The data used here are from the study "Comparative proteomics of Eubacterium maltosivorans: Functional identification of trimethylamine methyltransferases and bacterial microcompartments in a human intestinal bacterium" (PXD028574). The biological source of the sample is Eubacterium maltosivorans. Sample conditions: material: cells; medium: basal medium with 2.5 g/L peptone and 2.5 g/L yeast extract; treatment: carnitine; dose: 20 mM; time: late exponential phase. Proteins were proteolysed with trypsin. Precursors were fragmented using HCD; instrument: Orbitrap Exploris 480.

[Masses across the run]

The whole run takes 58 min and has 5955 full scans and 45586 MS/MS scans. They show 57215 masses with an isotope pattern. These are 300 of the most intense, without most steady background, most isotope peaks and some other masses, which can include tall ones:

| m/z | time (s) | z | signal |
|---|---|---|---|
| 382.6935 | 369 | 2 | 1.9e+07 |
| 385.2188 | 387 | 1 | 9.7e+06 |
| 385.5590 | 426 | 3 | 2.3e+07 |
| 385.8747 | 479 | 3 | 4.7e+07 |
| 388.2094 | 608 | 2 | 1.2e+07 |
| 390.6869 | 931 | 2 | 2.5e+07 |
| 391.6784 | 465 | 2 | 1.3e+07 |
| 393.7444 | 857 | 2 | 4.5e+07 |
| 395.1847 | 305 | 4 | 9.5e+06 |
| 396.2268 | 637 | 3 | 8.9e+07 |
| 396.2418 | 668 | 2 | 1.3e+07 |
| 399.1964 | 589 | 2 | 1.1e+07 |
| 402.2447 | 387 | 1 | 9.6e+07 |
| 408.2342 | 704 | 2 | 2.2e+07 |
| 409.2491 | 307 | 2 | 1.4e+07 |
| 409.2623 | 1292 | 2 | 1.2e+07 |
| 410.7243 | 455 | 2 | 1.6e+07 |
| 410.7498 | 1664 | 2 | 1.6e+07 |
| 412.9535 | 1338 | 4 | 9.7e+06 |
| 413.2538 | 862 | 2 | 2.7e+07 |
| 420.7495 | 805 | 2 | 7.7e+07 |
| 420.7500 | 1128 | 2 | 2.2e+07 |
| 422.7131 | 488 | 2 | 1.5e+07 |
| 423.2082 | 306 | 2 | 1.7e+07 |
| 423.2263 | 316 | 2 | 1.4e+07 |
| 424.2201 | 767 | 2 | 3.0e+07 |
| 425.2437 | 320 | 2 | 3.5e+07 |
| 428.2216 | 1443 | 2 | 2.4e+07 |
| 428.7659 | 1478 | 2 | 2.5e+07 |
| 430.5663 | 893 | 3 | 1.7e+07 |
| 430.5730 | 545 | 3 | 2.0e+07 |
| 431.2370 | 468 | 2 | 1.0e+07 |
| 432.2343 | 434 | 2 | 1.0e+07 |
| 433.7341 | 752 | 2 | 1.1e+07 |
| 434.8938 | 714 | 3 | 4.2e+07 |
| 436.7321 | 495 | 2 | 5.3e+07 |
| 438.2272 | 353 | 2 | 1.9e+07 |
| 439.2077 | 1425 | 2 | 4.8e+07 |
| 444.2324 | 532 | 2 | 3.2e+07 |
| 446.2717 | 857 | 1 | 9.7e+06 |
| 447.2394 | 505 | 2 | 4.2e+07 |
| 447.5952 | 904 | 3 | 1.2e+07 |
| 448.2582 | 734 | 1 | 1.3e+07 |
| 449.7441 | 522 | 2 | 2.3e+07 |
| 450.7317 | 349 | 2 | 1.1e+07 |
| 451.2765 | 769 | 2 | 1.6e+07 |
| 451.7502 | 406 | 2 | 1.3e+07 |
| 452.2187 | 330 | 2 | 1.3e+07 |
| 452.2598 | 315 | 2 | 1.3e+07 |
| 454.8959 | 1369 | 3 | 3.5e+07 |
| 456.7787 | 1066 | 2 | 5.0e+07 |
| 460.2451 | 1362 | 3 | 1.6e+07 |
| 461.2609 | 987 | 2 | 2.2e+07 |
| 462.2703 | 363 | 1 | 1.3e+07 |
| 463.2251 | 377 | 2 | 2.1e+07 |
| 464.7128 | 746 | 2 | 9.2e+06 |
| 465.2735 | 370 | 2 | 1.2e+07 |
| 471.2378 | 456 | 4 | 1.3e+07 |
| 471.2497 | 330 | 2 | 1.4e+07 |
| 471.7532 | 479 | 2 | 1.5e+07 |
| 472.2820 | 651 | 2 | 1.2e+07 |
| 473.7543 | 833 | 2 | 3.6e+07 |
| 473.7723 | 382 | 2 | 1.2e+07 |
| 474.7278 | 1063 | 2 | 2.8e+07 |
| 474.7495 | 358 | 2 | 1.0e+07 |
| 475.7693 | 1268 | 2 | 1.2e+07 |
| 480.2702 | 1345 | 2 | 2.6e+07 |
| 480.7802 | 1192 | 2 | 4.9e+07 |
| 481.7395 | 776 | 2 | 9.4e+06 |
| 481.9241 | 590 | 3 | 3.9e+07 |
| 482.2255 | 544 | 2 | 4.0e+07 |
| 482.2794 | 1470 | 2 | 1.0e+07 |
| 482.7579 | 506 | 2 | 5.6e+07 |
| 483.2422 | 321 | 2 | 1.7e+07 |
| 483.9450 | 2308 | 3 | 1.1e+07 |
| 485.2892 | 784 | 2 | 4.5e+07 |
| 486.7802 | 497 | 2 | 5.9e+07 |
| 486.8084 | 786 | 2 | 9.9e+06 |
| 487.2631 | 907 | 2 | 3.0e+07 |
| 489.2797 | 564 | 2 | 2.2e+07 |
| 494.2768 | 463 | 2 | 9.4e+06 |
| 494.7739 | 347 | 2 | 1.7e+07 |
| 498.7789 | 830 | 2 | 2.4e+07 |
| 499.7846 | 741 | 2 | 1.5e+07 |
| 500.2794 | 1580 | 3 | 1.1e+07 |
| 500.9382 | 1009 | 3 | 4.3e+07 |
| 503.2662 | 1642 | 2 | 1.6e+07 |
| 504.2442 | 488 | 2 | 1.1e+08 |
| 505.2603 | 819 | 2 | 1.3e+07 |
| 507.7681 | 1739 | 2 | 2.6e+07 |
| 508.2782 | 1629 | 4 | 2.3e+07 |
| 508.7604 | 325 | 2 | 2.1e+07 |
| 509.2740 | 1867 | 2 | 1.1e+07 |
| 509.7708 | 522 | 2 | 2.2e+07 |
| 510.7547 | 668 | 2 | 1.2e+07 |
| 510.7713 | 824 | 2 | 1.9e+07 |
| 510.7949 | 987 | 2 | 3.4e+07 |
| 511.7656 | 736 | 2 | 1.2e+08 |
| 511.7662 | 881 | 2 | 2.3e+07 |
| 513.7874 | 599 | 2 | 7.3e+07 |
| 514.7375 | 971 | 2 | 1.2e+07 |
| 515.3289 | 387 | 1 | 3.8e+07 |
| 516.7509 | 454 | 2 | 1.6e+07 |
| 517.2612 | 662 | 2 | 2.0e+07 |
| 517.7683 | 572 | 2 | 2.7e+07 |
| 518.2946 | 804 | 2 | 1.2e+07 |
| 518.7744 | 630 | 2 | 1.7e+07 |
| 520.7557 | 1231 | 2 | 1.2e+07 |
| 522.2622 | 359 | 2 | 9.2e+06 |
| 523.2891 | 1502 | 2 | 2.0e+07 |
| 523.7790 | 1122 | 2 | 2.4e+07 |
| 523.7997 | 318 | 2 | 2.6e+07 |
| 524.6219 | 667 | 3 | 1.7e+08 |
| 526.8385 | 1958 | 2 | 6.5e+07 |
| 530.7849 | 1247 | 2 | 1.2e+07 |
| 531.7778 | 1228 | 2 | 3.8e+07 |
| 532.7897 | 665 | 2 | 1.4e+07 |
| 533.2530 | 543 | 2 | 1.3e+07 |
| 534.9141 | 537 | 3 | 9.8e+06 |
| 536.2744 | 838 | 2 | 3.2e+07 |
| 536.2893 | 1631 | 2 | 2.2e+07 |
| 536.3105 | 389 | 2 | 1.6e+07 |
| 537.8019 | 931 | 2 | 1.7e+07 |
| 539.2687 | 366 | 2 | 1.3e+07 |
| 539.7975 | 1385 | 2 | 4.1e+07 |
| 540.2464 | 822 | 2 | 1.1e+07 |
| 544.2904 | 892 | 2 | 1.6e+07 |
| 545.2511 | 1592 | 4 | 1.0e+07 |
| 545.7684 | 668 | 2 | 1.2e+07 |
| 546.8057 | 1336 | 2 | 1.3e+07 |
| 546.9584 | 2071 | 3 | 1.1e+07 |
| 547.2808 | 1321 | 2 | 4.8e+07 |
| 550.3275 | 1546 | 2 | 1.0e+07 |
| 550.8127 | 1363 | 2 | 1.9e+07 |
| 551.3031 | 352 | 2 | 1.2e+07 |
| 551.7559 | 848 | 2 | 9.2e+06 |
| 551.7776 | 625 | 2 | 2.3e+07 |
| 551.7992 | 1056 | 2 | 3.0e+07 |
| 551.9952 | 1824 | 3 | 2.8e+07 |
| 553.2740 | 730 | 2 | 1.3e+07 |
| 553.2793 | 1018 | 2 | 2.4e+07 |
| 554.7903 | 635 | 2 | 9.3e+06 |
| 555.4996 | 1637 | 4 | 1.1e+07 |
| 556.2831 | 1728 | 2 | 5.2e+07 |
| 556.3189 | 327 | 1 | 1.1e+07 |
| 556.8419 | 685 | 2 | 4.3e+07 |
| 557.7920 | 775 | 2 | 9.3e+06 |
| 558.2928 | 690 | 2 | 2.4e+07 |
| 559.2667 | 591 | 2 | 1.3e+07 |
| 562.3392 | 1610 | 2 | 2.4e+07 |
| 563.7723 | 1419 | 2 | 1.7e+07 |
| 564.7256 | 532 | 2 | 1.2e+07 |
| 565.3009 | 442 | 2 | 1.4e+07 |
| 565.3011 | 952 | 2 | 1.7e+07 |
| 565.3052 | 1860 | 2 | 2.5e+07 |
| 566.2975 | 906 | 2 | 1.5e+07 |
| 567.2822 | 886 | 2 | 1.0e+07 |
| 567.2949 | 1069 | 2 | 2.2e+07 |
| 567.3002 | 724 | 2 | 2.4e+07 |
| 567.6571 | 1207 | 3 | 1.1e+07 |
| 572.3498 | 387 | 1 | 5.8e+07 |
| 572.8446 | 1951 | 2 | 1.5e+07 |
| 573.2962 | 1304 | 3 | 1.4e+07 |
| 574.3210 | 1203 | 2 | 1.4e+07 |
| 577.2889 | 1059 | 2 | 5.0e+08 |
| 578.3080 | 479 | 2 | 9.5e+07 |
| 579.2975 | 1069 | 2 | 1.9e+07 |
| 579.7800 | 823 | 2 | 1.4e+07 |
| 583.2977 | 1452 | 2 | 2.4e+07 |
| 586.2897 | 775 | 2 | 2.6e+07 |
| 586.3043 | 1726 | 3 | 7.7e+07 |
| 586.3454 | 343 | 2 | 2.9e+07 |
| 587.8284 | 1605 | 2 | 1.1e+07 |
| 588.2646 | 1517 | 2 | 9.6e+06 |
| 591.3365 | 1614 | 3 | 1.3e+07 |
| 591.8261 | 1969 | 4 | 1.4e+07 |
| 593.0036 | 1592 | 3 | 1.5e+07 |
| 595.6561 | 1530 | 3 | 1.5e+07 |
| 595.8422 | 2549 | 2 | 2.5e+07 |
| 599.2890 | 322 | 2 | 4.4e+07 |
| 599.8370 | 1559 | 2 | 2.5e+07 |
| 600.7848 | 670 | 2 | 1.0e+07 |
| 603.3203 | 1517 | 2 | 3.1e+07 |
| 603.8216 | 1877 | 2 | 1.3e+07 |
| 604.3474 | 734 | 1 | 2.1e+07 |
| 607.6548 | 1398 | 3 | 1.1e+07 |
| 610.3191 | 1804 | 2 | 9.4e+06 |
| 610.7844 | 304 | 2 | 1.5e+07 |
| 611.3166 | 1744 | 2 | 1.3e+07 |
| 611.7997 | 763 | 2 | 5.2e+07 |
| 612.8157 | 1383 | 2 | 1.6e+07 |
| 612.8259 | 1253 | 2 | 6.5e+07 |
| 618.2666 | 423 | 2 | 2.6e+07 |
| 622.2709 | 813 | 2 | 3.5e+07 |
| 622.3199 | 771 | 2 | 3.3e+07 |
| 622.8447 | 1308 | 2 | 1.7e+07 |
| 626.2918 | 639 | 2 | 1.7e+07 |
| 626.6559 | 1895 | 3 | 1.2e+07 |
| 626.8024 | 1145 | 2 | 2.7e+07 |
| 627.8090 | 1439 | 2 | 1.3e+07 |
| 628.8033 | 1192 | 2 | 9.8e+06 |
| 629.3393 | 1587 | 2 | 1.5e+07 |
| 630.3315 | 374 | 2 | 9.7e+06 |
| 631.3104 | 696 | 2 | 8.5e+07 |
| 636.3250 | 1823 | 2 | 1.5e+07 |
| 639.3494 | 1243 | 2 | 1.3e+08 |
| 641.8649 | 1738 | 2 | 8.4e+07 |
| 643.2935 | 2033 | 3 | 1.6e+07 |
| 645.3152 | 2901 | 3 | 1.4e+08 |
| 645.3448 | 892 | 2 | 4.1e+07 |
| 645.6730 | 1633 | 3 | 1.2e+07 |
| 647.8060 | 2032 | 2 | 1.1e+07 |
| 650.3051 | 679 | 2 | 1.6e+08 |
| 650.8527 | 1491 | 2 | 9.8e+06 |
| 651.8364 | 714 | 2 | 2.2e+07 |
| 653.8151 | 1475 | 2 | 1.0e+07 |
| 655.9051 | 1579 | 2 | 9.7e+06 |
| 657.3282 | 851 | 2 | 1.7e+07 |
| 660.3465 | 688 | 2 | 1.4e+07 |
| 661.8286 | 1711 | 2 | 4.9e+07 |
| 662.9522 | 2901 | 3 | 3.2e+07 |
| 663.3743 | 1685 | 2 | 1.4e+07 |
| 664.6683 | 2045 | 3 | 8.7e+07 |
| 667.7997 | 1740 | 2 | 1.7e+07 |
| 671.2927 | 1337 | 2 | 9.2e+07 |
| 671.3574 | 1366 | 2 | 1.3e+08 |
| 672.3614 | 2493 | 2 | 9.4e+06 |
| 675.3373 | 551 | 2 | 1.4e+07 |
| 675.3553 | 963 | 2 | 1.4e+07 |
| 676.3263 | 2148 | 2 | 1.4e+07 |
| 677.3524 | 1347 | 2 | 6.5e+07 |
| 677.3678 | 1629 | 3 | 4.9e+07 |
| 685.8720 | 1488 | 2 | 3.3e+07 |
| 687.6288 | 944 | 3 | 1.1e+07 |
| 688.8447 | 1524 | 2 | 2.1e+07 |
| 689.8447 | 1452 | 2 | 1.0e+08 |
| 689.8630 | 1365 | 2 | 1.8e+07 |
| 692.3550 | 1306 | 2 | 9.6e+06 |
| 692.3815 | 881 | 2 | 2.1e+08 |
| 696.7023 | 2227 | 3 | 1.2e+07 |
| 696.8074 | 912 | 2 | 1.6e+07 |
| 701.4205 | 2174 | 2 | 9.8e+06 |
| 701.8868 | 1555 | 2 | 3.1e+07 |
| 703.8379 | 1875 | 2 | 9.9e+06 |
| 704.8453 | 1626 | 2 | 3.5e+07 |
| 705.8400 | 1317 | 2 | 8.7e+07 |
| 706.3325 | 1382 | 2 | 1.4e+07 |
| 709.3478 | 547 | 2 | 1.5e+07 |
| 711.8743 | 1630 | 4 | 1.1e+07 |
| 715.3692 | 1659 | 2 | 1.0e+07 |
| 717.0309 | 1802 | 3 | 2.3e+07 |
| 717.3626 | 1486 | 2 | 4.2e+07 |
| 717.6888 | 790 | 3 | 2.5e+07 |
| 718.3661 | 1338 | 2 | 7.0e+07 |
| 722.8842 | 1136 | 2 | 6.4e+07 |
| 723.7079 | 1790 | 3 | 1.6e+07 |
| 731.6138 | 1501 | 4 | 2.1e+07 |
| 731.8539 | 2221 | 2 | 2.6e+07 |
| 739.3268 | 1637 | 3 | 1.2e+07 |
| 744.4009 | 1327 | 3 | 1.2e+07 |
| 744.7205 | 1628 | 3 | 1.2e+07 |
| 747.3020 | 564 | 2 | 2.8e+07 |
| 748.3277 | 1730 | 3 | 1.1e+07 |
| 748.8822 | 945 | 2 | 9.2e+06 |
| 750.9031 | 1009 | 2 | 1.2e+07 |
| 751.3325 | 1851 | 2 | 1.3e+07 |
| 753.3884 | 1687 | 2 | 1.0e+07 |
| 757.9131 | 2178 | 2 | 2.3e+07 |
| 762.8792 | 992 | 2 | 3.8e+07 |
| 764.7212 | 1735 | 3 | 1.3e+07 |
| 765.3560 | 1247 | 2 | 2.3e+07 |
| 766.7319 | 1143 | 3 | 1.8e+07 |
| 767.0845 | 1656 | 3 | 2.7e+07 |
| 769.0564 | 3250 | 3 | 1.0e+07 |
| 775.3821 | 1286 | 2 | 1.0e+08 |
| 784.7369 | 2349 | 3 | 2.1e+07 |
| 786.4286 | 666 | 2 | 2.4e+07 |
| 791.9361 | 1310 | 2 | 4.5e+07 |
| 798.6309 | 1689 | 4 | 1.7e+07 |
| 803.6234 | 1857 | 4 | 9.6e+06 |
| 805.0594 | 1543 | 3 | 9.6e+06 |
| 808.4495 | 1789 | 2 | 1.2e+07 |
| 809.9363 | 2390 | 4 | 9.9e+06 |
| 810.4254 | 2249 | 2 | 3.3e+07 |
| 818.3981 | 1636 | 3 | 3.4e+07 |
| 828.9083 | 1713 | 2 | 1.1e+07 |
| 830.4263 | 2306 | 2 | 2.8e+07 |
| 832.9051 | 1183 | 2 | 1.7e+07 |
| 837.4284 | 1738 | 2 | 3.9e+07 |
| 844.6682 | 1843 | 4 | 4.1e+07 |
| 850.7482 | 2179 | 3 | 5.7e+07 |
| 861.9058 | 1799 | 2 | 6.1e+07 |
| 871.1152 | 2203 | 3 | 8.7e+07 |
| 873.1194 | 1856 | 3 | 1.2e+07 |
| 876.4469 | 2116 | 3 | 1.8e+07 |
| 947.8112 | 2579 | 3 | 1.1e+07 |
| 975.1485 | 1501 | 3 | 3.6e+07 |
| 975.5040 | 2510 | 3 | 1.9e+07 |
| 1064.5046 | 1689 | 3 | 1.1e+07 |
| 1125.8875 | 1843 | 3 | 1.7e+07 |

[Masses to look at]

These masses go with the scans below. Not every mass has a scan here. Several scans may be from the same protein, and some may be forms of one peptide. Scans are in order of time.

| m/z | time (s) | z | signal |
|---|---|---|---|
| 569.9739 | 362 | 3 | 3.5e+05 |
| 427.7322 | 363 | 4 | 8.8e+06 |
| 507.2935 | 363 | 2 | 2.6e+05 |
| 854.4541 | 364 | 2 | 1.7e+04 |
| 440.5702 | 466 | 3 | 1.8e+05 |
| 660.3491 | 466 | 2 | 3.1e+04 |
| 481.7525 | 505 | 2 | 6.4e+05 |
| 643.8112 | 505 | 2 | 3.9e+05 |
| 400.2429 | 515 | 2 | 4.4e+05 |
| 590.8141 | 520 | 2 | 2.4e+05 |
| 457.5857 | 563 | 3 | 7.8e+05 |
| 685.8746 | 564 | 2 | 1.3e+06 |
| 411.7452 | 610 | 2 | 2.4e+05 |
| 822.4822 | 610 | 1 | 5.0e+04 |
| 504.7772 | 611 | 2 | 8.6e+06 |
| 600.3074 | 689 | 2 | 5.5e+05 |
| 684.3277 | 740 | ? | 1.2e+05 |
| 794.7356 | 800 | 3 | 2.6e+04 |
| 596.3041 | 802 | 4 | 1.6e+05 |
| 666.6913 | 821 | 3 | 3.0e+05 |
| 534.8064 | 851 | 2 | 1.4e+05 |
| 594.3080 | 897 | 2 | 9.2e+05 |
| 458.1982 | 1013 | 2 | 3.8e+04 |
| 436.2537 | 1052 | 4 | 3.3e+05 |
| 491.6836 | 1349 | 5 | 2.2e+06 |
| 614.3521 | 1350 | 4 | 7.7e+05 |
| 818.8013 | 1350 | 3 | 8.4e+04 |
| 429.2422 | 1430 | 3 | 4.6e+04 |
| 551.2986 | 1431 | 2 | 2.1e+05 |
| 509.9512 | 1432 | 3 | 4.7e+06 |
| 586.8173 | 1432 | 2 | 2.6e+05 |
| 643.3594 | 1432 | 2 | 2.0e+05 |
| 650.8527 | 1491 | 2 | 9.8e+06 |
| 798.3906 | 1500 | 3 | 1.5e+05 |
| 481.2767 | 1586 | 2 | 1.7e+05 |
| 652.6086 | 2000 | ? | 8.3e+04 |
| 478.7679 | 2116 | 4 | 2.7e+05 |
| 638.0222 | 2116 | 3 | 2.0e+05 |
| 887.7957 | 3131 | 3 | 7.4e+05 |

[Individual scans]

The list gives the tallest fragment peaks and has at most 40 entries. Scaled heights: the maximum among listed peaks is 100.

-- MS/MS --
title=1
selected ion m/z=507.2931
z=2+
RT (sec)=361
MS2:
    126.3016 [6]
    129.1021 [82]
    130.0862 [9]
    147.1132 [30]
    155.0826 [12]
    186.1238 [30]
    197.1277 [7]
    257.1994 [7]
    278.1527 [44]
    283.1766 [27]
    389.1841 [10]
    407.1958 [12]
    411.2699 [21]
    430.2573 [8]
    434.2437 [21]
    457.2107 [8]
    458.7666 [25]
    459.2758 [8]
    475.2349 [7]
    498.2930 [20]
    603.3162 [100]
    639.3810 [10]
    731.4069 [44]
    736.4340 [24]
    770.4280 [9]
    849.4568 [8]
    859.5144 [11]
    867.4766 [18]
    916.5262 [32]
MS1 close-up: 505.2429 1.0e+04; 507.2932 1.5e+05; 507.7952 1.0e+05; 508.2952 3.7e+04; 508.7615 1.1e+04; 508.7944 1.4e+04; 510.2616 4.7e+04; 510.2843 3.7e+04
Annotation: 129.1021: y1-H2O | 130.0862: y1-NH3 | 147.1132: y1 | 155.0826: b2 | 186.1238: internal GK | 197.1277: internal PV | 257.1994: internal KK | 278.1527: y2 | 283.1766: b3 | 389.1841: y3-H2O | 407.1958: y3 | 411.2699: b4 | 430.2573: y7++ | 434.2437: b8++ | 457.2107: internal PVEM | 458.7666: y8++ | 498.2930: precursor-H2O++ | 603.3162: y5 | 731.4069: y6 | 736.4340: b7 | 849.4568: b8-H2O | 859.5144: y7 | 867.4766: b8 | 916.5262: y8
What it could be:
- PGKKPVEMK	0.99
From: Propanediol dehydratase medium subunit PduD (pduD, A0A4P9C8G2)

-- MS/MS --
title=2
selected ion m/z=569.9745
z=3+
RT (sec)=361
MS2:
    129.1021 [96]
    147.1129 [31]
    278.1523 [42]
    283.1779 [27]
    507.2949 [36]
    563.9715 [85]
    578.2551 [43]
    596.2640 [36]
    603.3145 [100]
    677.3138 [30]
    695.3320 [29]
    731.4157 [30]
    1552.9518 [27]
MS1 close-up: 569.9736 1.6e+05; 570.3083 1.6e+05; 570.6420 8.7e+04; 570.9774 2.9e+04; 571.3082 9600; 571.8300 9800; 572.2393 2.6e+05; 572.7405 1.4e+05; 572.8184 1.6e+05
Against scan 1, this peptide measures about 694.33 Da heavier. The two peak together, so the shorter may have broken off the longer in the ion source. Shared peaks include that scan's y1, y2, y5 and y6.
Annotation: 129.1021: y1-H2O | 147.1129: y1 | 278.1523: y2 | 283.1779: internal PGK | 507.2949: y9++ | 563.9715: precursor-H2O+++ | 578.2551: b5-H2O | 596.2640: b5 | 603.3145: y5 | 677.3138: b6-H2O | 695.3320: b6 | 731.4157: y6
What it could be:
- ETEHVVPGKKPVEMK	0.90
From: Propanediol dehydratase medium subunit PduD (pduD, A0A4P9C8G2)

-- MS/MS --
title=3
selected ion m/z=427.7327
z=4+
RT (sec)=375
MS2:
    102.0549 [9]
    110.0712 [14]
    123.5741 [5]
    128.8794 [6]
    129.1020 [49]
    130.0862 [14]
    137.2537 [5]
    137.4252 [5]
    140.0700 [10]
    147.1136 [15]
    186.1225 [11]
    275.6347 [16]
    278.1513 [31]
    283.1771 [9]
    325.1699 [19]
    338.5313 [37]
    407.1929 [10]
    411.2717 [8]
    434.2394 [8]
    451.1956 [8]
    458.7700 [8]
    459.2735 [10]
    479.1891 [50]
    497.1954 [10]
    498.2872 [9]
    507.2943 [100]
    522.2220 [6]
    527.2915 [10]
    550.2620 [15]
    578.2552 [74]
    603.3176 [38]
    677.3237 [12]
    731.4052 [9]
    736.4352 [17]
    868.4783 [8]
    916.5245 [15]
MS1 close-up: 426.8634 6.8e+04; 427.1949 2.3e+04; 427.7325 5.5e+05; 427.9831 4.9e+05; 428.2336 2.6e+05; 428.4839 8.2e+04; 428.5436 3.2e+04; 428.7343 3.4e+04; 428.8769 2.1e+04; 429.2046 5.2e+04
The same neutral mass as scan 2, in a different charge state and at about the same time. Shared peaks include that scan's y1, y2, y5, y6 and y9++.
Annotation: 102.0549: a1 | 110.0712: imm. H | 129.1020: y1-H2O | 130.0862: y1-NH3 | 147.1136: y1 | 186.1225: internal GK | 278.1513: y2 | 283.1771: internal PGK | 338.5313: y9+++ | 407.1929: y3 | 411.2717: internal PGKK | 458.7700: y8++ | 459.2735: y8++ 13C | 479.1891: b4-H2O | 497.1954: b4 | 498.2872: y9-H2O++ | 507.2943: y9++ | 578.2552: b5-H2O | 603.3176: y5 | 677.3237: b6-H2O | 731.4052: y6 | 916.5245: y8
What it could be:
- ETEHVVPGKKPVEMK	0.99
From: Propanediol dehydratase medium subunit PduD (pduD, A0A4P9C8G2)

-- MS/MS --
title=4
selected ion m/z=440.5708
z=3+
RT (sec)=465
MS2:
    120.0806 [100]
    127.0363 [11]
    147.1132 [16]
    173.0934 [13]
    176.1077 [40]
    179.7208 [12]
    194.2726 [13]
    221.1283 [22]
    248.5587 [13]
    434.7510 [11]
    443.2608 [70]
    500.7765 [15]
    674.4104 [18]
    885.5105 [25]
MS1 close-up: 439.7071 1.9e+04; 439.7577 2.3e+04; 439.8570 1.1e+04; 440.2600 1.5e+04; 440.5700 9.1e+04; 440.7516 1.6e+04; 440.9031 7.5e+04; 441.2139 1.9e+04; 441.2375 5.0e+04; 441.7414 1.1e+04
Annotation: 120.0806: imm. F | 147.1132: y1 | 173.0934: internal TA | 221.1283: a2 | 434.7510: y8-NH3++ | 443.2608: y8++ | 500.7765: y9++ | 674.4104: y6 | 885.5105: y8
What it could be:
- FTADPNAQKVTK	0.90
From: Dihydrofolate reductase (CPZ25_015160, A0A4P9CAI2)

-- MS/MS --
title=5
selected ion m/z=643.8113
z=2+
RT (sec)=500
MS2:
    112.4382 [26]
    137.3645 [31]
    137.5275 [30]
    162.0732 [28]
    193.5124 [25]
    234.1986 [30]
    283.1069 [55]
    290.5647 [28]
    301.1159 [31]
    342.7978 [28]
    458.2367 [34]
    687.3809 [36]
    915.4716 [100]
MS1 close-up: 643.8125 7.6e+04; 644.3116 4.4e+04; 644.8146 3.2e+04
Annotation: 283.1069: b3-H2O | 301.1159: b3 | 458.2367: y9++ | 687.3809: y7 | 915.4716: y9
What it could be:
- ENGAPMNAGAVQK	0.90
From: Transcriptional regulator (CPZ25_002925, A0A4P9C6K0)

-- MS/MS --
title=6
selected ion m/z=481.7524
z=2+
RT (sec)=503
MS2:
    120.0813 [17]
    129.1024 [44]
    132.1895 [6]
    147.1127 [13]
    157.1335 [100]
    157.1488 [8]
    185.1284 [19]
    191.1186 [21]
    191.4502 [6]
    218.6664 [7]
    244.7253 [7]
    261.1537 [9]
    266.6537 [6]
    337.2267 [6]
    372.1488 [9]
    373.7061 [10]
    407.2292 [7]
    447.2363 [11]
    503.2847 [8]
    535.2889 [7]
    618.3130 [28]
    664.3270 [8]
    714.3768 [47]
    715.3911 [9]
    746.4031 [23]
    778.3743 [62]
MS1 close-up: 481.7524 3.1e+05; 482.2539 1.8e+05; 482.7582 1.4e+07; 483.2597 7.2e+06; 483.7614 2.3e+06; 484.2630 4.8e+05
Annotation: 129.1024: y1-H2O | 147.1127: y1 | 157.1335: a2 | 185.1284: b2 | 372.1488: internal NEQ | 407.2292: y3 | 535.2889: y4 | 664.3270: y5 | 714.3768: y6-CH4SO | 778.3743: y6
What it could be:
- AINEQM(ox)LK	0.99
From: Propanediol dehydratase medium subunit PduD (pduD, A0A4P9C8G2)

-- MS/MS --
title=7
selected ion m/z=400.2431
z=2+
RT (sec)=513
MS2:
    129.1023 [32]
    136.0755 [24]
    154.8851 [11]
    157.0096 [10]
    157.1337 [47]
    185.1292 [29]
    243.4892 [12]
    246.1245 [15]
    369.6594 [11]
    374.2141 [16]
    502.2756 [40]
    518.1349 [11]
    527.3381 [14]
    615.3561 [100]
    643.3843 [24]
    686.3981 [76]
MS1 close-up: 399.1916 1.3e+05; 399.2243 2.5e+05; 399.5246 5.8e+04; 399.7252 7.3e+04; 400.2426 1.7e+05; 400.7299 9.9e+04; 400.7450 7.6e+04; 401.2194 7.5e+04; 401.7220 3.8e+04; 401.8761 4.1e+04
Annotation: 157.1337: a2 | 185.1292: b2 | 374.2141: y3 | 502.2756: y4 | 615.3561: y5 | 686.3981: y6
What it could be:
- IALQQAR	0.99
From: NADH-quinone oxidoreductase subunit NuoF (CPZ25_002045, A0A4P9C6C5)

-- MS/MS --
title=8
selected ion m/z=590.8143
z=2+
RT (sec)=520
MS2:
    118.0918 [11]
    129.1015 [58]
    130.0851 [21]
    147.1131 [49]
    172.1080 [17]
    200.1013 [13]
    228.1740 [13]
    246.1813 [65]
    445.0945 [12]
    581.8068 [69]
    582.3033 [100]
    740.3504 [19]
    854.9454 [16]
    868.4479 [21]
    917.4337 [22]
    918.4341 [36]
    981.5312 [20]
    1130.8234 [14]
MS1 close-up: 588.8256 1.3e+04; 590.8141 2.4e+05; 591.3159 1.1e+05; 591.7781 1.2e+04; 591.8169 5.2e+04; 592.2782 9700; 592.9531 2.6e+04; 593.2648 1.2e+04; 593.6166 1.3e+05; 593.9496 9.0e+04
Annotation: 129.1015: y1-H2O | 130.0851: y1-NH3 | 147.1131: y1 | 172.1080: a2 | 200.1013: b2 | 246.1813: y2 | 581.8068: precursor-H2O++ | 582.3033: precursor-NH3++ | 740.3504: y6 | 868.4479: y7 | 917.4337: b8-H2O | 918.4341: b8-NH3 | 981.5312: y8
What it could be:
- QALKYESDVK	0.99
From: NADH-quinone oxidoreductase subunit NuoF (CPZ25_002045, A0A4P9C6C5)

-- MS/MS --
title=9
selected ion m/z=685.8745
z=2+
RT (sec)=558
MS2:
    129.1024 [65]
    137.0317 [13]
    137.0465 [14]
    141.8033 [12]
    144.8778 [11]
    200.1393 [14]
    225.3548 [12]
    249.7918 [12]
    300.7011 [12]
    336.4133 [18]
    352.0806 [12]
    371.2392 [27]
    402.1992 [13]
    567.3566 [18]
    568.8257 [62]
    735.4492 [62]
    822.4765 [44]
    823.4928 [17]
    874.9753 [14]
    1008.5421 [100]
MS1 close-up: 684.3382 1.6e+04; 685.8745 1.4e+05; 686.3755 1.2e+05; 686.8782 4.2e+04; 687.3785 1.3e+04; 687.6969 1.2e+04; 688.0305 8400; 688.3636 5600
Annotation: 200.1393: internal AK | 371.2392: y3 | 402.1992: internal KGES | 567.3566: y5 | 568.8257: y11++ | 735.4492: y7 | 822.4765: y8 | 1008.5421: y10
What it could be:
- YAKGESPAPVPVR	0.99
From: Propanediol dehydratase medium subunit PduD (pduD, A0A4P9C8G2)

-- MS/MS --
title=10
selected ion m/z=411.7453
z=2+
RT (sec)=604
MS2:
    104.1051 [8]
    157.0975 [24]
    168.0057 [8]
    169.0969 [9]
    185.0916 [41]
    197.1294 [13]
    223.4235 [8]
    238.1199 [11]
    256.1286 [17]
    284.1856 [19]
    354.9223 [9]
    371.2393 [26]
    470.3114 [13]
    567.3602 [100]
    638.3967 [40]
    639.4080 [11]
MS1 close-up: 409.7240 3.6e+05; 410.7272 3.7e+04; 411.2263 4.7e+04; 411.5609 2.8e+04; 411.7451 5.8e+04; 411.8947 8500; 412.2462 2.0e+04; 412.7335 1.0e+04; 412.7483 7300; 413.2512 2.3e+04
Annotation: 157.0975: a2 | 169.0969: internal PA | 185.0916: b2 | 197.1294: internal PV | 238.1199: b3-H2O | 256.1286: b3 | 284.1856: y5++ | 371.2393: y3 | 470.3114: y4 | 567.3602: y5 | 638.3967: y6
What it could be:
- SPAPVPVR	0.99
From: Propanediol dehydratase medium subunit PduD (pduD, A0A4P9C8G2)

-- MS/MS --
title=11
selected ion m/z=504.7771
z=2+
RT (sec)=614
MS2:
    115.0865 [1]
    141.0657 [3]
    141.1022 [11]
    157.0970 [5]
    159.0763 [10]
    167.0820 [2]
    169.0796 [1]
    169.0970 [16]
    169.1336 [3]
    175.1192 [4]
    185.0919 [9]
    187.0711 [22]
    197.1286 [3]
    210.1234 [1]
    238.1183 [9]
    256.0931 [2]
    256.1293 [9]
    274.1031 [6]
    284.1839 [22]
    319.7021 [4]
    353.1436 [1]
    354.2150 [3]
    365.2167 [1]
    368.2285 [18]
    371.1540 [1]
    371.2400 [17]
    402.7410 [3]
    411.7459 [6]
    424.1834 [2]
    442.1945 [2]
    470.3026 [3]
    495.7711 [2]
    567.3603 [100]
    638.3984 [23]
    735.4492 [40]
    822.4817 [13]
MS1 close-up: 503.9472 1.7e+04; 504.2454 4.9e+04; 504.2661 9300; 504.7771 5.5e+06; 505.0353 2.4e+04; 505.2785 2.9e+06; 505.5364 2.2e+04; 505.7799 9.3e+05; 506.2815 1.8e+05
Against scan 10, the neutral mass is about 186.06 Da heavier. The two peak together, so the shorter may have broken off the longer in the ion source. Shared peaks include that scan's y3, y4, y5, y5++ and y6. Shifted by that mass: scan 10's b2 to 371.1540 (b4 here), b3 to 442.1945 (b5 here).
Annotation: 141.1022: internal PA-CO | 157.0970: internal SP-CO | 159.0763: a2 | 167.0820: internal SP-H2O | 169.0970: internal PA | 169.1336: internal PV-CO | 175.1192: y1 | 185.0919: internal SP | 187.0711: b2 | 197.1286: internal PV | 238.1183: internal SPA-H2O | 256.0931: b3-H2O | 256.1293: internal SPA | 274.1031: b3 | 284.1839: y5++ | 319.7021: y6++ | 353.1436: b4-H2O | 354.2150: y3-NH3 | 365.2167: internal PAPV | 368.2285: y7++ | 371.1540: b4 | 371.2400: y3 | 402.7410: y8-H2O++ | 411.7459: y8++ | 424.1834: b5-H2O | 442.1945: b5 | 470.3026: y4 | 495.7711: precursor-H2O++ | 567.3603: y5 | 638.3984: y6 | 735.4492: y7 | 822.4817: y8
What it could be:
- GESPAPVPVR	0.99
From: Propanediol dehydratase medium subunit PduD (pduD, A0A4P9C8G2)

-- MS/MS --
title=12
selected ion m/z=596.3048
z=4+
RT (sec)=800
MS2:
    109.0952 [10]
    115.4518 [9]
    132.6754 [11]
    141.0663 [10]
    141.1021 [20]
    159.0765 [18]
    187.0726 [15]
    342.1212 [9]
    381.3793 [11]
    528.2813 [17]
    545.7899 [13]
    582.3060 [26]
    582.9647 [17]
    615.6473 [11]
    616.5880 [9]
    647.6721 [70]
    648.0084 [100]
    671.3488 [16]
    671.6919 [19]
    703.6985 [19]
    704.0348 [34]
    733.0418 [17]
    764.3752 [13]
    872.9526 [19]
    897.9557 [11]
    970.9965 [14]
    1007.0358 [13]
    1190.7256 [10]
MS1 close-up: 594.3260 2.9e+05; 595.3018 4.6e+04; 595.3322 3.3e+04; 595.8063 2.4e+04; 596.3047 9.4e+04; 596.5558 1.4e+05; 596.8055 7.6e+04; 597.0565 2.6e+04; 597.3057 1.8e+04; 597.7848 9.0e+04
Annotation: 159.0765: a2 | 187.0726: b2 | 582.3060: y10++ | 647.6721: y17+++ | 648.0084: y17+++ 13C | 671.3488: y18+++ | 703.6985: y19+++ | 704.0348: y19+++ 13C | 872.9526: y15++ | 970.9965: y17++
What it could be:
- GESPAPVPVRNDQMARPAYQAK	0.90
From: Propanediol dehydratase medium subunit PduD (pduD, A0A4P9C8G2)

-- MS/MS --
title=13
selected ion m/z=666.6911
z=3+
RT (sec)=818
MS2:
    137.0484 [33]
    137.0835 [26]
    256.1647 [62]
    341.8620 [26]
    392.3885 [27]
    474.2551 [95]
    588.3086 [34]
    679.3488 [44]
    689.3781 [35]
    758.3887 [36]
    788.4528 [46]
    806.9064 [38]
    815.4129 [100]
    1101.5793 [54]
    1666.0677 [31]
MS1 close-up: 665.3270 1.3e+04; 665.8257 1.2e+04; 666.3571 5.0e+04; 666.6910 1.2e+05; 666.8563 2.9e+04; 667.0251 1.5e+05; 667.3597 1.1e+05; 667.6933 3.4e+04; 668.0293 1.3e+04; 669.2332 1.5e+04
Annotation: 256.1647: b3 | 474.2551: y4 | 679.3488: y14++ | 758.3887: y16++ | 806.9064: y17-NH3++ | 815.4129: y17++ | 1101.5793: y11
What it could be:
- AAILNSANAAAANTAAKPETK	0.90
From: Cell division protein FtsZ (ftsZ, A0A2A5T9U2)

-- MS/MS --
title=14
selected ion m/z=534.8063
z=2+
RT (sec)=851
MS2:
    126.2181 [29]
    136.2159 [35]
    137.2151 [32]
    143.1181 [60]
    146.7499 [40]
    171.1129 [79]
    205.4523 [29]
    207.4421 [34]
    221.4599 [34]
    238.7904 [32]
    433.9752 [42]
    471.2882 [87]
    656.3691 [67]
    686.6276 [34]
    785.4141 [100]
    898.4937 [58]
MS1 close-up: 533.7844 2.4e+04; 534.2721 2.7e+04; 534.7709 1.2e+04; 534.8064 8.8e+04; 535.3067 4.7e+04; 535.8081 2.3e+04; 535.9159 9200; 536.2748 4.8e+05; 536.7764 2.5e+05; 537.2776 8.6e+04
Annotation: 143.1181: a2 | 171.1129: b2 | 471.2882: y4 | 656.3691: y6 | 785.4141: y7 | 898.4937: y8
What it could be:
- AVIENAPNLK	0.90
From: Dihydrofolate reductase (CPZ25_015160, A0A4P9CAI2)

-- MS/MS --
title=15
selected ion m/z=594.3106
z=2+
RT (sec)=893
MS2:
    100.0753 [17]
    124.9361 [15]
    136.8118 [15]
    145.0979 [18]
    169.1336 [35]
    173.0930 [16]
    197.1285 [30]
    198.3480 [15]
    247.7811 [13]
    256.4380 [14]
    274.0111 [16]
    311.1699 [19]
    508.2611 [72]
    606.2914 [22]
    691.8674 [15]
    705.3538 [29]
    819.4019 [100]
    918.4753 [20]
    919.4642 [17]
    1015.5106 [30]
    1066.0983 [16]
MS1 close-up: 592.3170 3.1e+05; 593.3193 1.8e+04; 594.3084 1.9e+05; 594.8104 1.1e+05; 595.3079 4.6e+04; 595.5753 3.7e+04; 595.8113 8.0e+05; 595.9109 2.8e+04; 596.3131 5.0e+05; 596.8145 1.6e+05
Annotation: 145.0979: a2 | 169.1336: internal PV-CO | 173.0930: b2 | 197.1285: internal PV | 311.1699: internal PVN | 508.2611: y10++ | 606.2914: y6 | 705.3538: y7 | 819.4019: y8 | 918.4753: y9 | 1015.5106: y10
What it could be:
- ATPVNVDMAAAK	0.90
From: Dihydrofolate reductase (CPZ25_015160, A0A4P9CAI2)

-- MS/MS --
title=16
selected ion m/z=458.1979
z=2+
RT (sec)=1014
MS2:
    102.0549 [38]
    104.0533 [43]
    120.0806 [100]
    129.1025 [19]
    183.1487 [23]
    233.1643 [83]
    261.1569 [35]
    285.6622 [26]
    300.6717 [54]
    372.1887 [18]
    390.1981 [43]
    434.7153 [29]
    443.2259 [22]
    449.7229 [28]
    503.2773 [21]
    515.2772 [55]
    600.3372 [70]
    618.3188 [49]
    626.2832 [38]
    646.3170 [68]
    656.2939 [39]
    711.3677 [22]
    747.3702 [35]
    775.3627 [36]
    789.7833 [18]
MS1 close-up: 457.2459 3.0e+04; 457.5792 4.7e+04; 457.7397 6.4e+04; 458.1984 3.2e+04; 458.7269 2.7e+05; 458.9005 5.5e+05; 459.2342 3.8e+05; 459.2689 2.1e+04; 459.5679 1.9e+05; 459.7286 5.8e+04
Annotation: -
What it could be: none found
A peptide near this m/z would explain some peaks: GRIMGMEPIEGGK (3+), giving 261.1569: y3 | 390.1981: y4 | 515.2772: b5 | 600.3372: y6 | 646.3170: b6 | 775.3627: b7

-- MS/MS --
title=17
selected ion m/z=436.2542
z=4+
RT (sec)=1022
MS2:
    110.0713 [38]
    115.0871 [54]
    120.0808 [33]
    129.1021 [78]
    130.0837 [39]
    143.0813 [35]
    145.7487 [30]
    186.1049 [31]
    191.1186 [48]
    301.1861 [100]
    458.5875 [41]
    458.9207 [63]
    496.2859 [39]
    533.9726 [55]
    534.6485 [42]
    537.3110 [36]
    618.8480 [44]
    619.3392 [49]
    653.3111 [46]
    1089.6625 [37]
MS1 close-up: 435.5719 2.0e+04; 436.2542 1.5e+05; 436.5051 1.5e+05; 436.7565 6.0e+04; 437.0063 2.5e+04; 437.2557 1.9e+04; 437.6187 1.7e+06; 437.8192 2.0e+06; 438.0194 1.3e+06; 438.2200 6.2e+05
Annotation: 110.0713: imm. H | 115.0871: a2 | 129.1021: y1-H2O | 130.0837: y1-NH3 | 143.0813: b2 | 301.1861: y3 | 458.5875: y12+++ | 458.9207: y12+++ 13C | 496.2859: y13+++ | 533.9726: y14+++ | 618.8480: y11++
What it could be:
- AALLHIKETEHVVPGK	0.90
From: Propanediol dehydratase medium subunit PduD (pduD, A0A4P9C8G2)

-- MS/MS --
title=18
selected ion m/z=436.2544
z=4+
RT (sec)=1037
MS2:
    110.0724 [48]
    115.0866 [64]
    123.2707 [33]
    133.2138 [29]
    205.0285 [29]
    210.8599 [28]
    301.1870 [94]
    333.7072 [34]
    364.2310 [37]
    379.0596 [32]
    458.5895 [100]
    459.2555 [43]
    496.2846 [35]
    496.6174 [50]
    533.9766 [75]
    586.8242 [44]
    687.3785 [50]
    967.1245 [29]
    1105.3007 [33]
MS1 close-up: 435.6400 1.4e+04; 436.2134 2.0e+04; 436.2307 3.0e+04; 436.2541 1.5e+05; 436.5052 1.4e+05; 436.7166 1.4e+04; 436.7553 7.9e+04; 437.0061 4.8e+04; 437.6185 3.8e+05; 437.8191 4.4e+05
Same precursor as scan 17 and at about the same time. The peaks in common include that scan's y3, y12+++, y13+++ and y14+++.
Annotation: 110.0724: imm. H | 115.0866: a2 | 301.1870: y3 | 458.5895: y12+++ | 496.2846: y13+++ | 496.6174: y13+++ 13C | 533.9766: y14+++ | 687.3785: y12++
What it could be:
- AALLHIKETEHVVPGK	0.90
From: Propanediol dehydratase medium subunit PduD (pduD, A0A4P9C8G2)

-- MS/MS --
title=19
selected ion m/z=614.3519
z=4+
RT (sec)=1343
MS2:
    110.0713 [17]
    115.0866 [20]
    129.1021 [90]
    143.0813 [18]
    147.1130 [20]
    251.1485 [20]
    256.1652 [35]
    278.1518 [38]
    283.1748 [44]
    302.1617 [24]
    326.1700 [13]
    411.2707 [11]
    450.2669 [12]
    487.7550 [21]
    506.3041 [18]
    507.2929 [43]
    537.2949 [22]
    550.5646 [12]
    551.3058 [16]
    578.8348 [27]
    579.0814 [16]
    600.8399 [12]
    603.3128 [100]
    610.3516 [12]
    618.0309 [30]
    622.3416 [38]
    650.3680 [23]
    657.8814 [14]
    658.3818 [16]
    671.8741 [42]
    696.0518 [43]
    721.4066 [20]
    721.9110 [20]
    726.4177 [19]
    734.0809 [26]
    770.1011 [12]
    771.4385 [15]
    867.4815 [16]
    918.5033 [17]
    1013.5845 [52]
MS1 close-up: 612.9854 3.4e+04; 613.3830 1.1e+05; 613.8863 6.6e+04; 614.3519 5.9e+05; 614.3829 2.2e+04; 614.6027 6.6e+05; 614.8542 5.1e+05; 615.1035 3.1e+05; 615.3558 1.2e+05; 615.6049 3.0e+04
Against scan 18, this peptide measures about 712.39 Da heavier. Shifted by that mass, divided by the ion's charge: scan 18's y3 to 1013.5845 (y9 here), y12+++ to 696.0518 (y18+++ here), y14+++ to 771.4385 (y20+++ here).
Annotation: 110.0713: imm. H | 115.0866: a2 | 129.1021: y1-H2O | 143.0813: b2 | 147.1130: y1 | 251.1485: internal LH | 256.1652: b3 | 278.1518: y2 | 283.1748: internal PGK | 302.1617: y5++ | 326.1700: internal PVE | 411.2707: internal PGKK | 450.2669: y12+++ | 506.3041: b5 | 507.2929: y9++ | 550.5646: y19++++ | 578.8348: y20++++ | 579.0814: y20++++ 13C | 603.3128: y5 | 618.0309: b17+++ | 622.3416: b11++ | 650.3680: y17+++ | 671.8741: b12++ | 696.0518: y18+++ | 721.4066: b13++ | 721.9110: b13++ 13C | 726.4177: b20+++ | 770.1011: b21+++ | 771.4385: y20+++ | 918.5033: y16++ | 1013.5845: y9
What it could be:
- AALLHIKETEHVVPGKKPVEMK	0.99
From: Propanediol dehydratase medium subunit PduD (pduD, A0A4P9C8G2)

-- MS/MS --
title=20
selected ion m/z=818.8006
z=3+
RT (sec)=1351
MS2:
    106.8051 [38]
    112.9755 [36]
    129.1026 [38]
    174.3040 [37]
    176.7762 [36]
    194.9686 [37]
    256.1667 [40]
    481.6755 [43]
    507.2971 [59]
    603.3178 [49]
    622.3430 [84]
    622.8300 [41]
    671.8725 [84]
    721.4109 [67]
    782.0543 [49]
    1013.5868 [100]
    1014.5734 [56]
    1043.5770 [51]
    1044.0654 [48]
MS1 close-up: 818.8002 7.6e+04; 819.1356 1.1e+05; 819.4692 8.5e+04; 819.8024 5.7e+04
The same neutral mass as scan 19, at another charge and at about the same time. Recurring here: scan 19's b3, b11++, b12++, b13++, y5, y9 and y9++.
Annotation: 129.1026: y1-H2O | 256.1667: b3 | 507.2971: y9++ | 603.3178: y5 | 622.3430: b11++ | 671.8725: b12++ | 721.4109: b13++ | 1013.5868: y9 | 1043.5770: y18++
What it could be:
- AALLHIKETEHVVPGKKPVEMK	0.90
From: Propanediol dehydratase medium subunit PduD (pduD, A0A4P9C8G2)

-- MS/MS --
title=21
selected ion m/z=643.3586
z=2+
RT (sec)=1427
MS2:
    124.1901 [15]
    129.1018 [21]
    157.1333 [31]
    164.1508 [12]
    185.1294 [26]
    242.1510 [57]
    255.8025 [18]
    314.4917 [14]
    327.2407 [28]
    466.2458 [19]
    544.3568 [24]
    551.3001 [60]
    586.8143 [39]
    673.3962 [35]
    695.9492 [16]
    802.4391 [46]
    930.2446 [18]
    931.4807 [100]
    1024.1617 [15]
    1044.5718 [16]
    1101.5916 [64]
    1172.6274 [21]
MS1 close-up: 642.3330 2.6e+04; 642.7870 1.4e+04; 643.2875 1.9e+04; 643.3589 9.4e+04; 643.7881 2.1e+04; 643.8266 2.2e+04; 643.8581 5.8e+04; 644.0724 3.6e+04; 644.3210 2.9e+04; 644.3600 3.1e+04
Annotation: 157.1333: a2 | 185.1294: b2 | 242.1510: b3 | 466.2458: y8++ | 544.3568: y5 | 551.3001: y10++ | 586.8143: y11++ | 673.3962: y6 | 802.4391: y7 | 931.4807: y8 | 1044.5718: y9 | 1101.5916: y10 | 1172.6274: y11
What it could be:
- IAGIEEEGLKAR	0.99
From: Propanediol dehydratase medium subunit PduD (pduD, A0A4P9C8G2)

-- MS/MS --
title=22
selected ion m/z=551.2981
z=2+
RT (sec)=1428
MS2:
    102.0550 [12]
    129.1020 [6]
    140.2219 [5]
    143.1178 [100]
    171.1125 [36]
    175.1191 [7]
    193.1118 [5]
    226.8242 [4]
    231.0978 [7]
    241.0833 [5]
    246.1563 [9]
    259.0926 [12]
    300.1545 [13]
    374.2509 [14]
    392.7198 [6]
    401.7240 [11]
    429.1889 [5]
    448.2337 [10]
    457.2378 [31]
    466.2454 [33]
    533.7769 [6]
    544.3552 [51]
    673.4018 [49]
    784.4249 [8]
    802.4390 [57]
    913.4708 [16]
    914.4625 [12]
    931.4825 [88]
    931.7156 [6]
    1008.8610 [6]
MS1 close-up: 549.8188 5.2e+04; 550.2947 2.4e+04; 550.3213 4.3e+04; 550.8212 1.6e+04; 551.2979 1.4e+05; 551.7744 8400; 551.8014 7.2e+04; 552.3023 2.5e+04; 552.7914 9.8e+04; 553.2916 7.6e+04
Against scan 21, this peptide measures about 184.12 Da lighter. The two peak together, so the shorter may have broken off the longer in the ion source. The peaks in common include scan 21's y5, y6, y7, y8 and y8++.
Annotation: 102.0550: imm. E | 143.1178: a2 | 171.1125: b2 | 175.1191: y1 | 231.0978: internal EE-CO | 241.0833: internal EE-H2O | 246.1563: y2 | 259.0926: internal EE | 300.1545: b3 | 374.2509: y3 | 392.7198: y7-H2O++ | 401.7240: y7++ | 457.2378: y8-H2O++ | 466.2454: y8++ | 544.3552: y5 | 673.4018: y6 | 784.4249: y7-H2O | 802.4390: y7 | 913.4708: y8-H2O | 914.4625: y8-NH3 | 931.4825: y8
What it could be:
- GIEEEGLKAR	0.99
From: Propanediol dehydratase medium subunit PduD (pduD, A0A4P9C8G2)

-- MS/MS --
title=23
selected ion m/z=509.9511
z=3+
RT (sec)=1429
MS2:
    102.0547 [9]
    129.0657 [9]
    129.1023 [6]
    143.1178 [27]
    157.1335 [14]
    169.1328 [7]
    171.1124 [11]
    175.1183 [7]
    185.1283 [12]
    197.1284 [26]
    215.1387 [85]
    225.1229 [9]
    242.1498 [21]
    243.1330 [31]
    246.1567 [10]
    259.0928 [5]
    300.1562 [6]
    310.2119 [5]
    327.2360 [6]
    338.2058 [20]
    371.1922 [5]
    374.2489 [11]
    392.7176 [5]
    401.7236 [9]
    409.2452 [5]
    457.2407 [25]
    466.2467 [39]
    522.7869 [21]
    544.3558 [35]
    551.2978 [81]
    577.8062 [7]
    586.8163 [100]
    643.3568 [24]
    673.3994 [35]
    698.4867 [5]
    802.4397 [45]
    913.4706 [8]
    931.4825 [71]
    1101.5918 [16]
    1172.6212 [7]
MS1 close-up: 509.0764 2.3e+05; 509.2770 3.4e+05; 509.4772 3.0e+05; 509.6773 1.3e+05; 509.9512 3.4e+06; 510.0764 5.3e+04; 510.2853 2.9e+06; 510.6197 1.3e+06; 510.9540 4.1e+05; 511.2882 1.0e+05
Relative to scan 21, this peptide measures about 242.13 Da heavier. The two peak together, so the shorter may have broken off the longer in the ion source. Recurring here: that scan's y6, y7, y8, y8++, y10, y10++, y11 and y11++.
Annotation: 102.0547: a1 | 129.0657: internal AG | 143.1178: internal GI-CO | 157.1335: internal IA-CO | 171.1124: internal GI | 175.1183: y1 | 185.1283: internal IA | 215.1387: a2 | 225.1229: b2-H2O | 242.1498: internal IAG | 243.1330: b2 | 246.1567: y2 | 259.0928: internal EE | 300.1562: internal GIE | 338.2058: b3-H2O | 371.1922: internal AGIE | 374.2489: y3 | 392.7176: y7-H2O++ | 401.7236: y7++ | 409.2452: b4-H2O | 457.2407: y8-H2O++ | 466.2467: y8++ | 522.7869: y9++ | 544.3558: y5 | 551.2978: y10++ | 577.8062: y11-H2O++ | 586.8163: y11++ | 643.3568: y12++ | 673.3994: y6 | 802.4397: y7 | 913.4706: y8-H2O | 931.4825: y8 | 1101.5918: y10 | 1172.6212: y11
What it could be:
- EIIAGIEEEGLKAR	0.99
From: Propanediol dehydratase medium subunit PduD (pduD, A0A4P9C8G2)

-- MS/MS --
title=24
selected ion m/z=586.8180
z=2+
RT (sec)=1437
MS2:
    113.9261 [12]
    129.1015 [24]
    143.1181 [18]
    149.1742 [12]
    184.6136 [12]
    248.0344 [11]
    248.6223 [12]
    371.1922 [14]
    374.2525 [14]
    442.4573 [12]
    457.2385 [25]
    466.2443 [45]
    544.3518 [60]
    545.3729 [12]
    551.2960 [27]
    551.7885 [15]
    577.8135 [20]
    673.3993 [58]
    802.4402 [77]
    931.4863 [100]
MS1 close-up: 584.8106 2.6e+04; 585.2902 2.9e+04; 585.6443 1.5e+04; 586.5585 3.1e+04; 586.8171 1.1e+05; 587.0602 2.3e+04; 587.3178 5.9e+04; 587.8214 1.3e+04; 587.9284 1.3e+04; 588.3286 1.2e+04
Compared with scan 22, the neutral mass is about 71.04 Da heavier. The two peak together, so the shorter may have broken off the longer in the ion source. Shared peaks include that scan's y3, y5, y6, y7, y8 and y8++. Shifted by that mass: scan 22's b3 to 371.1922 (b4 here).
Annotation: 371.1922: b4 | 374.2525: y3 | 457.2385: y8-H2O++ | 466.2443: y8++ | 544.3518: y5 | 551.2960: y10++ | 577.8135: precursor-H2O++ | 673.3993: y6 | 802.4402: y7 | 931.4863: y8
What it could be:
- AGIEEEGLKAR	0.99
From: Propanediol dehydratase medium subunit PduD (pduD, A0A4P9C8G2)

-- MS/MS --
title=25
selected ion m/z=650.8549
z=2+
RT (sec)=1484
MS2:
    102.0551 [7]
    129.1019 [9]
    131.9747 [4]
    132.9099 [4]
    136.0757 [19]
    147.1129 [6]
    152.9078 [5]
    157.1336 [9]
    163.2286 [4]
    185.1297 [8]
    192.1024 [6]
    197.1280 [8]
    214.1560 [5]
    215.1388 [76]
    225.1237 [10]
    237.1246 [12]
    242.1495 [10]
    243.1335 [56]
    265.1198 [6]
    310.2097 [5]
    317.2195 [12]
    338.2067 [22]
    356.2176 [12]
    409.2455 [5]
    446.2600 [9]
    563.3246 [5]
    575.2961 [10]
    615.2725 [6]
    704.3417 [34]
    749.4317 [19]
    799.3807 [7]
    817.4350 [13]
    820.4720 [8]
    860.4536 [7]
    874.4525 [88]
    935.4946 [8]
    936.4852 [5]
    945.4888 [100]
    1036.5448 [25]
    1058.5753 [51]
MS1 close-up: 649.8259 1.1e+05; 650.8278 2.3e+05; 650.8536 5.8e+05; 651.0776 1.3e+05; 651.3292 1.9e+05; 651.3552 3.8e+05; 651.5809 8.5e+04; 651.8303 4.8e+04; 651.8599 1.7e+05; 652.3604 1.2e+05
Relative to scan 23, this peptide measures about 227.14 Da lighter. Shared peaks include that scan's b2. Moved by the same mass: that scan's y3 to 147.1129 (y1 here), y5 to 317.2195 (y3 here), y6 to 446.2600 (y4 here), y7 to 575.2961 (y5 here), y8 to 704.3417 (y6 here).
Annotation: 102.0551: a1 | 129.1019: y1-H2O | 147.1129: y1 | 157.1336: internal IA-CO | 185.1297: internal IA | 215.1388: a2 | 225.1237: b2-H2O | 242.1495: internal IAG | 243.1335: b2 | 317.2195: y3 | 338.2067: b3-H2O | 356.2176: b3 | 409.2455: b4-H2O | 446.2600: y4 | 575.2961: y5 | 704.3417: y6 | 817.4350: y7 | 874.4525: y8 | 945.4888: y9 | 1058.5753: y10
What it could be:
- EIIAGIEEEGLK	0.99
From: Propanediol dehydratase medium subunit PduD (pduD, A0A4P9C8G2)
Probably mixed in: YTTDAVSAGIFR (2+), giving 265.1198: b2 | 749.4317: y7 | 820.4720: y8 | 935.4946: y9 | 1036.5448: y10

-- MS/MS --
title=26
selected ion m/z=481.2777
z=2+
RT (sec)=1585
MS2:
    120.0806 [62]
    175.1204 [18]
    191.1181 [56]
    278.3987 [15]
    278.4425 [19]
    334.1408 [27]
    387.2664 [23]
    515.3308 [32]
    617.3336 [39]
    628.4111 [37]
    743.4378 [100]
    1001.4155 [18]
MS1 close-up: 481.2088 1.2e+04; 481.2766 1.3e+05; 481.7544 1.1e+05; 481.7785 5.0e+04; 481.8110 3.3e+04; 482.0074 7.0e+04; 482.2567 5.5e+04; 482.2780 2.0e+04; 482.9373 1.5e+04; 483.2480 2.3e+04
Annotation: 120.0806: imm. F | 175.1204: y1 | 191.1181: a2 | 334.1408: b3 | 387.2664: y3 | 515.3308: y4 | 628.4111: y5 | 743.4378: y6
What it could be:
- AFDIQIVR	0.99
From: NADH-quinone oxidoreductase subunit NuoF (CPZ25_002045, A0A4P9C6C5)

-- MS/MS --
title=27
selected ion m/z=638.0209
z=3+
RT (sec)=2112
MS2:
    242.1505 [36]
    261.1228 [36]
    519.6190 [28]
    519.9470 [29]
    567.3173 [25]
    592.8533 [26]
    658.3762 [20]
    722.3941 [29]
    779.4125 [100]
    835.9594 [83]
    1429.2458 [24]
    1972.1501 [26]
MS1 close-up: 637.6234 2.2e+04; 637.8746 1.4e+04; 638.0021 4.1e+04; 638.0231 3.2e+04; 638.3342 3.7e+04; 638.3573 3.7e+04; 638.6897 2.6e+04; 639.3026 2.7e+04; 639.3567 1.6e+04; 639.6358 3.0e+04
Annotation: 242.1505: b3 | 592.8533: y10++ | 779.4125: y13++ | 835.9594: y14++
What it could be:
- GAILDEEALIDALREKR	0.60
- other	0.40
From: Dihydrofolate reductase (CPZ25_015160, A0A4P9CAI2), if the peptide is right

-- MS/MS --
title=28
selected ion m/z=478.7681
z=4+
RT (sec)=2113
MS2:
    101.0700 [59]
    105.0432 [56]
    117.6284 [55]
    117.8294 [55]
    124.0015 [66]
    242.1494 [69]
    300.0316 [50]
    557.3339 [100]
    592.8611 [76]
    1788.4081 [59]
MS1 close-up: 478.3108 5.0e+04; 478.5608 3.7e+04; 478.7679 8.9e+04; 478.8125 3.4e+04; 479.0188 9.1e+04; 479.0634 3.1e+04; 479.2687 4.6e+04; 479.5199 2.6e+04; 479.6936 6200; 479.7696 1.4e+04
Annotation: 101.0700: a2 | 242.1494: b3 | 557.3339: y9++ | 592.8611: y10++
What it could be:
- GAILDEEALIDALREKR	0.60
- other	0.40
From: Dihydrofolate reductase (CPZ25_015160, A0A4P9CAI2), if the peptide is right

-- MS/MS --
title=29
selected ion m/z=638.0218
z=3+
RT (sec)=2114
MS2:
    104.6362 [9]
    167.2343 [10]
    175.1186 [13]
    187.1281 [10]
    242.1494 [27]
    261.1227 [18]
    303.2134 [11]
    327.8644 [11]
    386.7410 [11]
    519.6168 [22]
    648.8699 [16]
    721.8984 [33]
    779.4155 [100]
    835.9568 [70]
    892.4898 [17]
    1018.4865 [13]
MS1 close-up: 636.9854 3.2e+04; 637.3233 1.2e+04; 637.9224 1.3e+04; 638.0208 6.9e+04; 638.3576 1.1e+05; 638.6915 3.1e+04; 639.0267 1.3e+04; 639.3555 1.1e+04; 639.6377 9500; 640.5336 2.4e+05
Annotation: 175.1186: y1 | 242.1494: b3 | 303.2134: y2 | 386.7410: y6++ | 648.8699: y11-NH3++ | 721.8984: y12++ | 779.4155: y13++ | 835.9568: y14++ | 892.4898: y15++
What it could be:
- GAILDEEALIDALREKR	0.90
From: Dihydrofolate reductase (CPZ25_015160, A0A4P9CAI2)

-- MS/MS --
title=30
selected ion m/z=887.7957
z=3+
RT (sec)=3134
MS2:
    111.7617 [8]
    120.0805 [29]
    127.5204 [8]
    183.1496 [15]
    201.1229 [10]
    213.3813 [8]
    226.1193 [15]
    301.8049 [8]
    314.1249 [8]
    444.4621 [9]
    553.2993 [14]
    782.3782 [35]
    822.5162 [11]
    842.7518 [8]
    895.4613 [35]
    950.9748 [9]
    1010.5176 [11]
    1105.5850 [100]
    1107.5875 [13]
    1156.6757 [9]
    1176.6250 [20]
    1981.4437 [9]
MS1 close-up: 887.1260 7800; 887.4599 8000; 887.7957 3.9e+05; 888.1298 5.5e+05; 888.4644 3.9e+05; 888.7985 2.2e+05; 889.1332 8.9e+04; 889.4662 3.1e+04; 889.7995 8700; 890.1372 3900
Annotation: 120.0805: imm. F | 201.1229: a2 | 226.1193: internal PQ | 553.2993: y9++ | 782.3782: y6 | 895.4613: y7 | 1010.5176: b9 | 1105.5850: y9 | 1176.6250: y10
What it could be:
- DLPQLSNLELFSQAPLIDLDTYR	0.60
- other	0.40
From: Propanediol dehydratase medium subunit PduD (pduD, A0A4P9C8G2), if the peptide is right

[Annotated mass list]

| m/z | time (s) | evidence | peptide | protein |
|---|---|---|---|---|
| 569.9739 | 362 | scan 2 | ETEHVVPGKKPVEMK | pduD |
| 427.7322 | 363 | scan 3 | ETEHVVPGKKPVEMK | pduD |
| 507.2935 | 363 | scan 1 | PGKKPVEMK | pduD |
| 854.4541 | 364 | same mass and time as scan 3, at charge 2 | ETEHVVPGKKPVEMK | pduD |
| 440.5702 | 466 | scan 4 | FTADPNAQKVTK | Dihydrofolate reductase (A0A4P9CAI2) |
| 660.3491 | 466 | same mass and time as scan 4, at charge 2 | FTADPNAQKVTK | Dihydrofolate reductase (A0A4P9CAI2) |
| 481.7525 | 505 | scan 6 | AINEQM(ox)LK | pduD |
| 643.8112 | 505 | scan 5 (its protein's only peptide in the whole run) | ENGAPMNAGAVQK | Transcriptional regulator (A0A4P9C6K0) (rests on one peptide) |
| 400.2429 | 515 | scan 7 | IALQQAR | NADH-quinone oxidoreductase subunit NuoF (A0A4P9C6C5) |
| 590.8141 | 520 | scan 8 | QALKYESDVK | NADH-quinone oxidoreductase subunit NuoF (A0A4P9C6C5) |
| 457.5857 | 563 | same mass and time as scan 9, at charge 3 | YAKGESPAPVPVR | pduD |
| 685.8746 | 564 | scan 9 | YAKGESPAPVPVR | pduD |
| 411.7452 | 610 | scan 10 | SPAPVPVR | pduD |
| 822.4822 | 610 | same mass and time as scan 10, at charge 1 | SPAPVPVR | pduD |
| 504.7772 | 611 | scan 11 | GESPAPVPVR | pduD |
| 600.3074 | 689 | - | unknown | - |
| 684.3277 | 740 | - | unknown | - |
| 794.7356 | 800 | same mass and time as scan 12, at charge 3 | GESPAPVPVRNDQMARPAYQAK | pduD |
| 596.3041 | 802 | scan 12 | GESPAPVPVRNDQMARPAYQAK | pduD |
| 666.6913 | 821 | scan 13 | AAILNSANAAAANTAAKPETK | ftsZ |
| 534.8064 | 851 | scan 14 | AVIENAPNLK | Dihydrofolate reductase (A0A4P9CAI2) |
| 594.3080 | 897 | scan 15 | ATPVNVDMAAAK | Dihydrofolate reductase (A0A4P9CAI2) |
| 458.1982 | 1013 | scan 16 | unknown | - |
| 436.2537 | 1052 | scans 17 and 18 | AALLHIKETEHVVPGK | pduD |
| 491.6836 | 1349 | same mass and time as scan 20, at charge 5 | AALLHIKETEHVVPGKKPVEMK | pduD |
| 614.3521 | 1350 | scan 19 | AALLHIKETEHVVPGKKPVEMK | pduD |
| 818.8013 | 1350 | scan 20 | AALLHIKETEHVVPGKKPVEMK | pduD |
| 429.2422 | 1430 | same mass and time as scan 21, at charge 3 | IAGIEEEGLKAR | pduD |
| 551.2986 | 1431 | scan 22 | GIEEEGLKAR | pduD |
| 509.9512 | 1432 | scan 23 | EIIAGIEEEGLKAR | pduD |
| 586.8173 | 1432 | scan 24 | AGIEEEGLKAR | pduD |
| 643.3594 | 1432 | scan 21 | IAGIEEEGLKAR | pduD |
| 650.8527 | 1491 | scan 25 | EIIAGIEEEGLK | pduD |
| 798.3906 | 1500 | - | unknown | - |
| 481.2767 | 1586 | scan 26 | AFDIQIVR | NADH-quinone oxidoreductase subunit NuoF (A0A4P9C6C5) |
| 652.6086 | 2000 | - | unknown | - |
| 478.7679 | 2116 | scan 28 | GAILDEEALIDALREKR (uncertain) | Dihydrofolate reductase (A0A4P9CAI2), if the peptide is right |
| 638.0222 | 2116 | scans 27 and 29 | GAILDEEALIDALREKR | Dihydrofolate reductase (A0A4P9CAI2) |
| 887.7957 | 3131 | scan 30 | DLPQLSNLELFSQAPLIDLDTYR (uncertain) | pduD, if the peptide is right |

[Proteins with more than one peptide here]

- Scans 1, 2, 3, 6, 9, 10, 11, 12, 17, 18, 19, 20, 21, 22, 23, 24 and 25: 14 peptides of Propanediol dehydratase medium subunit PduD (pduD, A0A4P9C8G2). These scans cover residues 2-9, 88-101 and 173-219 of its 223 residues. Scan 30 may belong here too.
- Scans 4, 14, 15 and 29: 4 peptides of Dihydrofolate reductase (CPZ25_015160, A0A4P9CAI2). These scans cover residues 60-69, 76-87, 131-142 and 262-278 of its 344 residues. Scans 27 and 28 may belong here too.
- Scans 7, 8 and 26: 3 peptides of NADH-quinone oxidoreductase subunit NuoF (CPZ25_002045, A0A4P9C6C5). These scans cover residues 177-186, 246-252 and 267-274 of its 599 residues.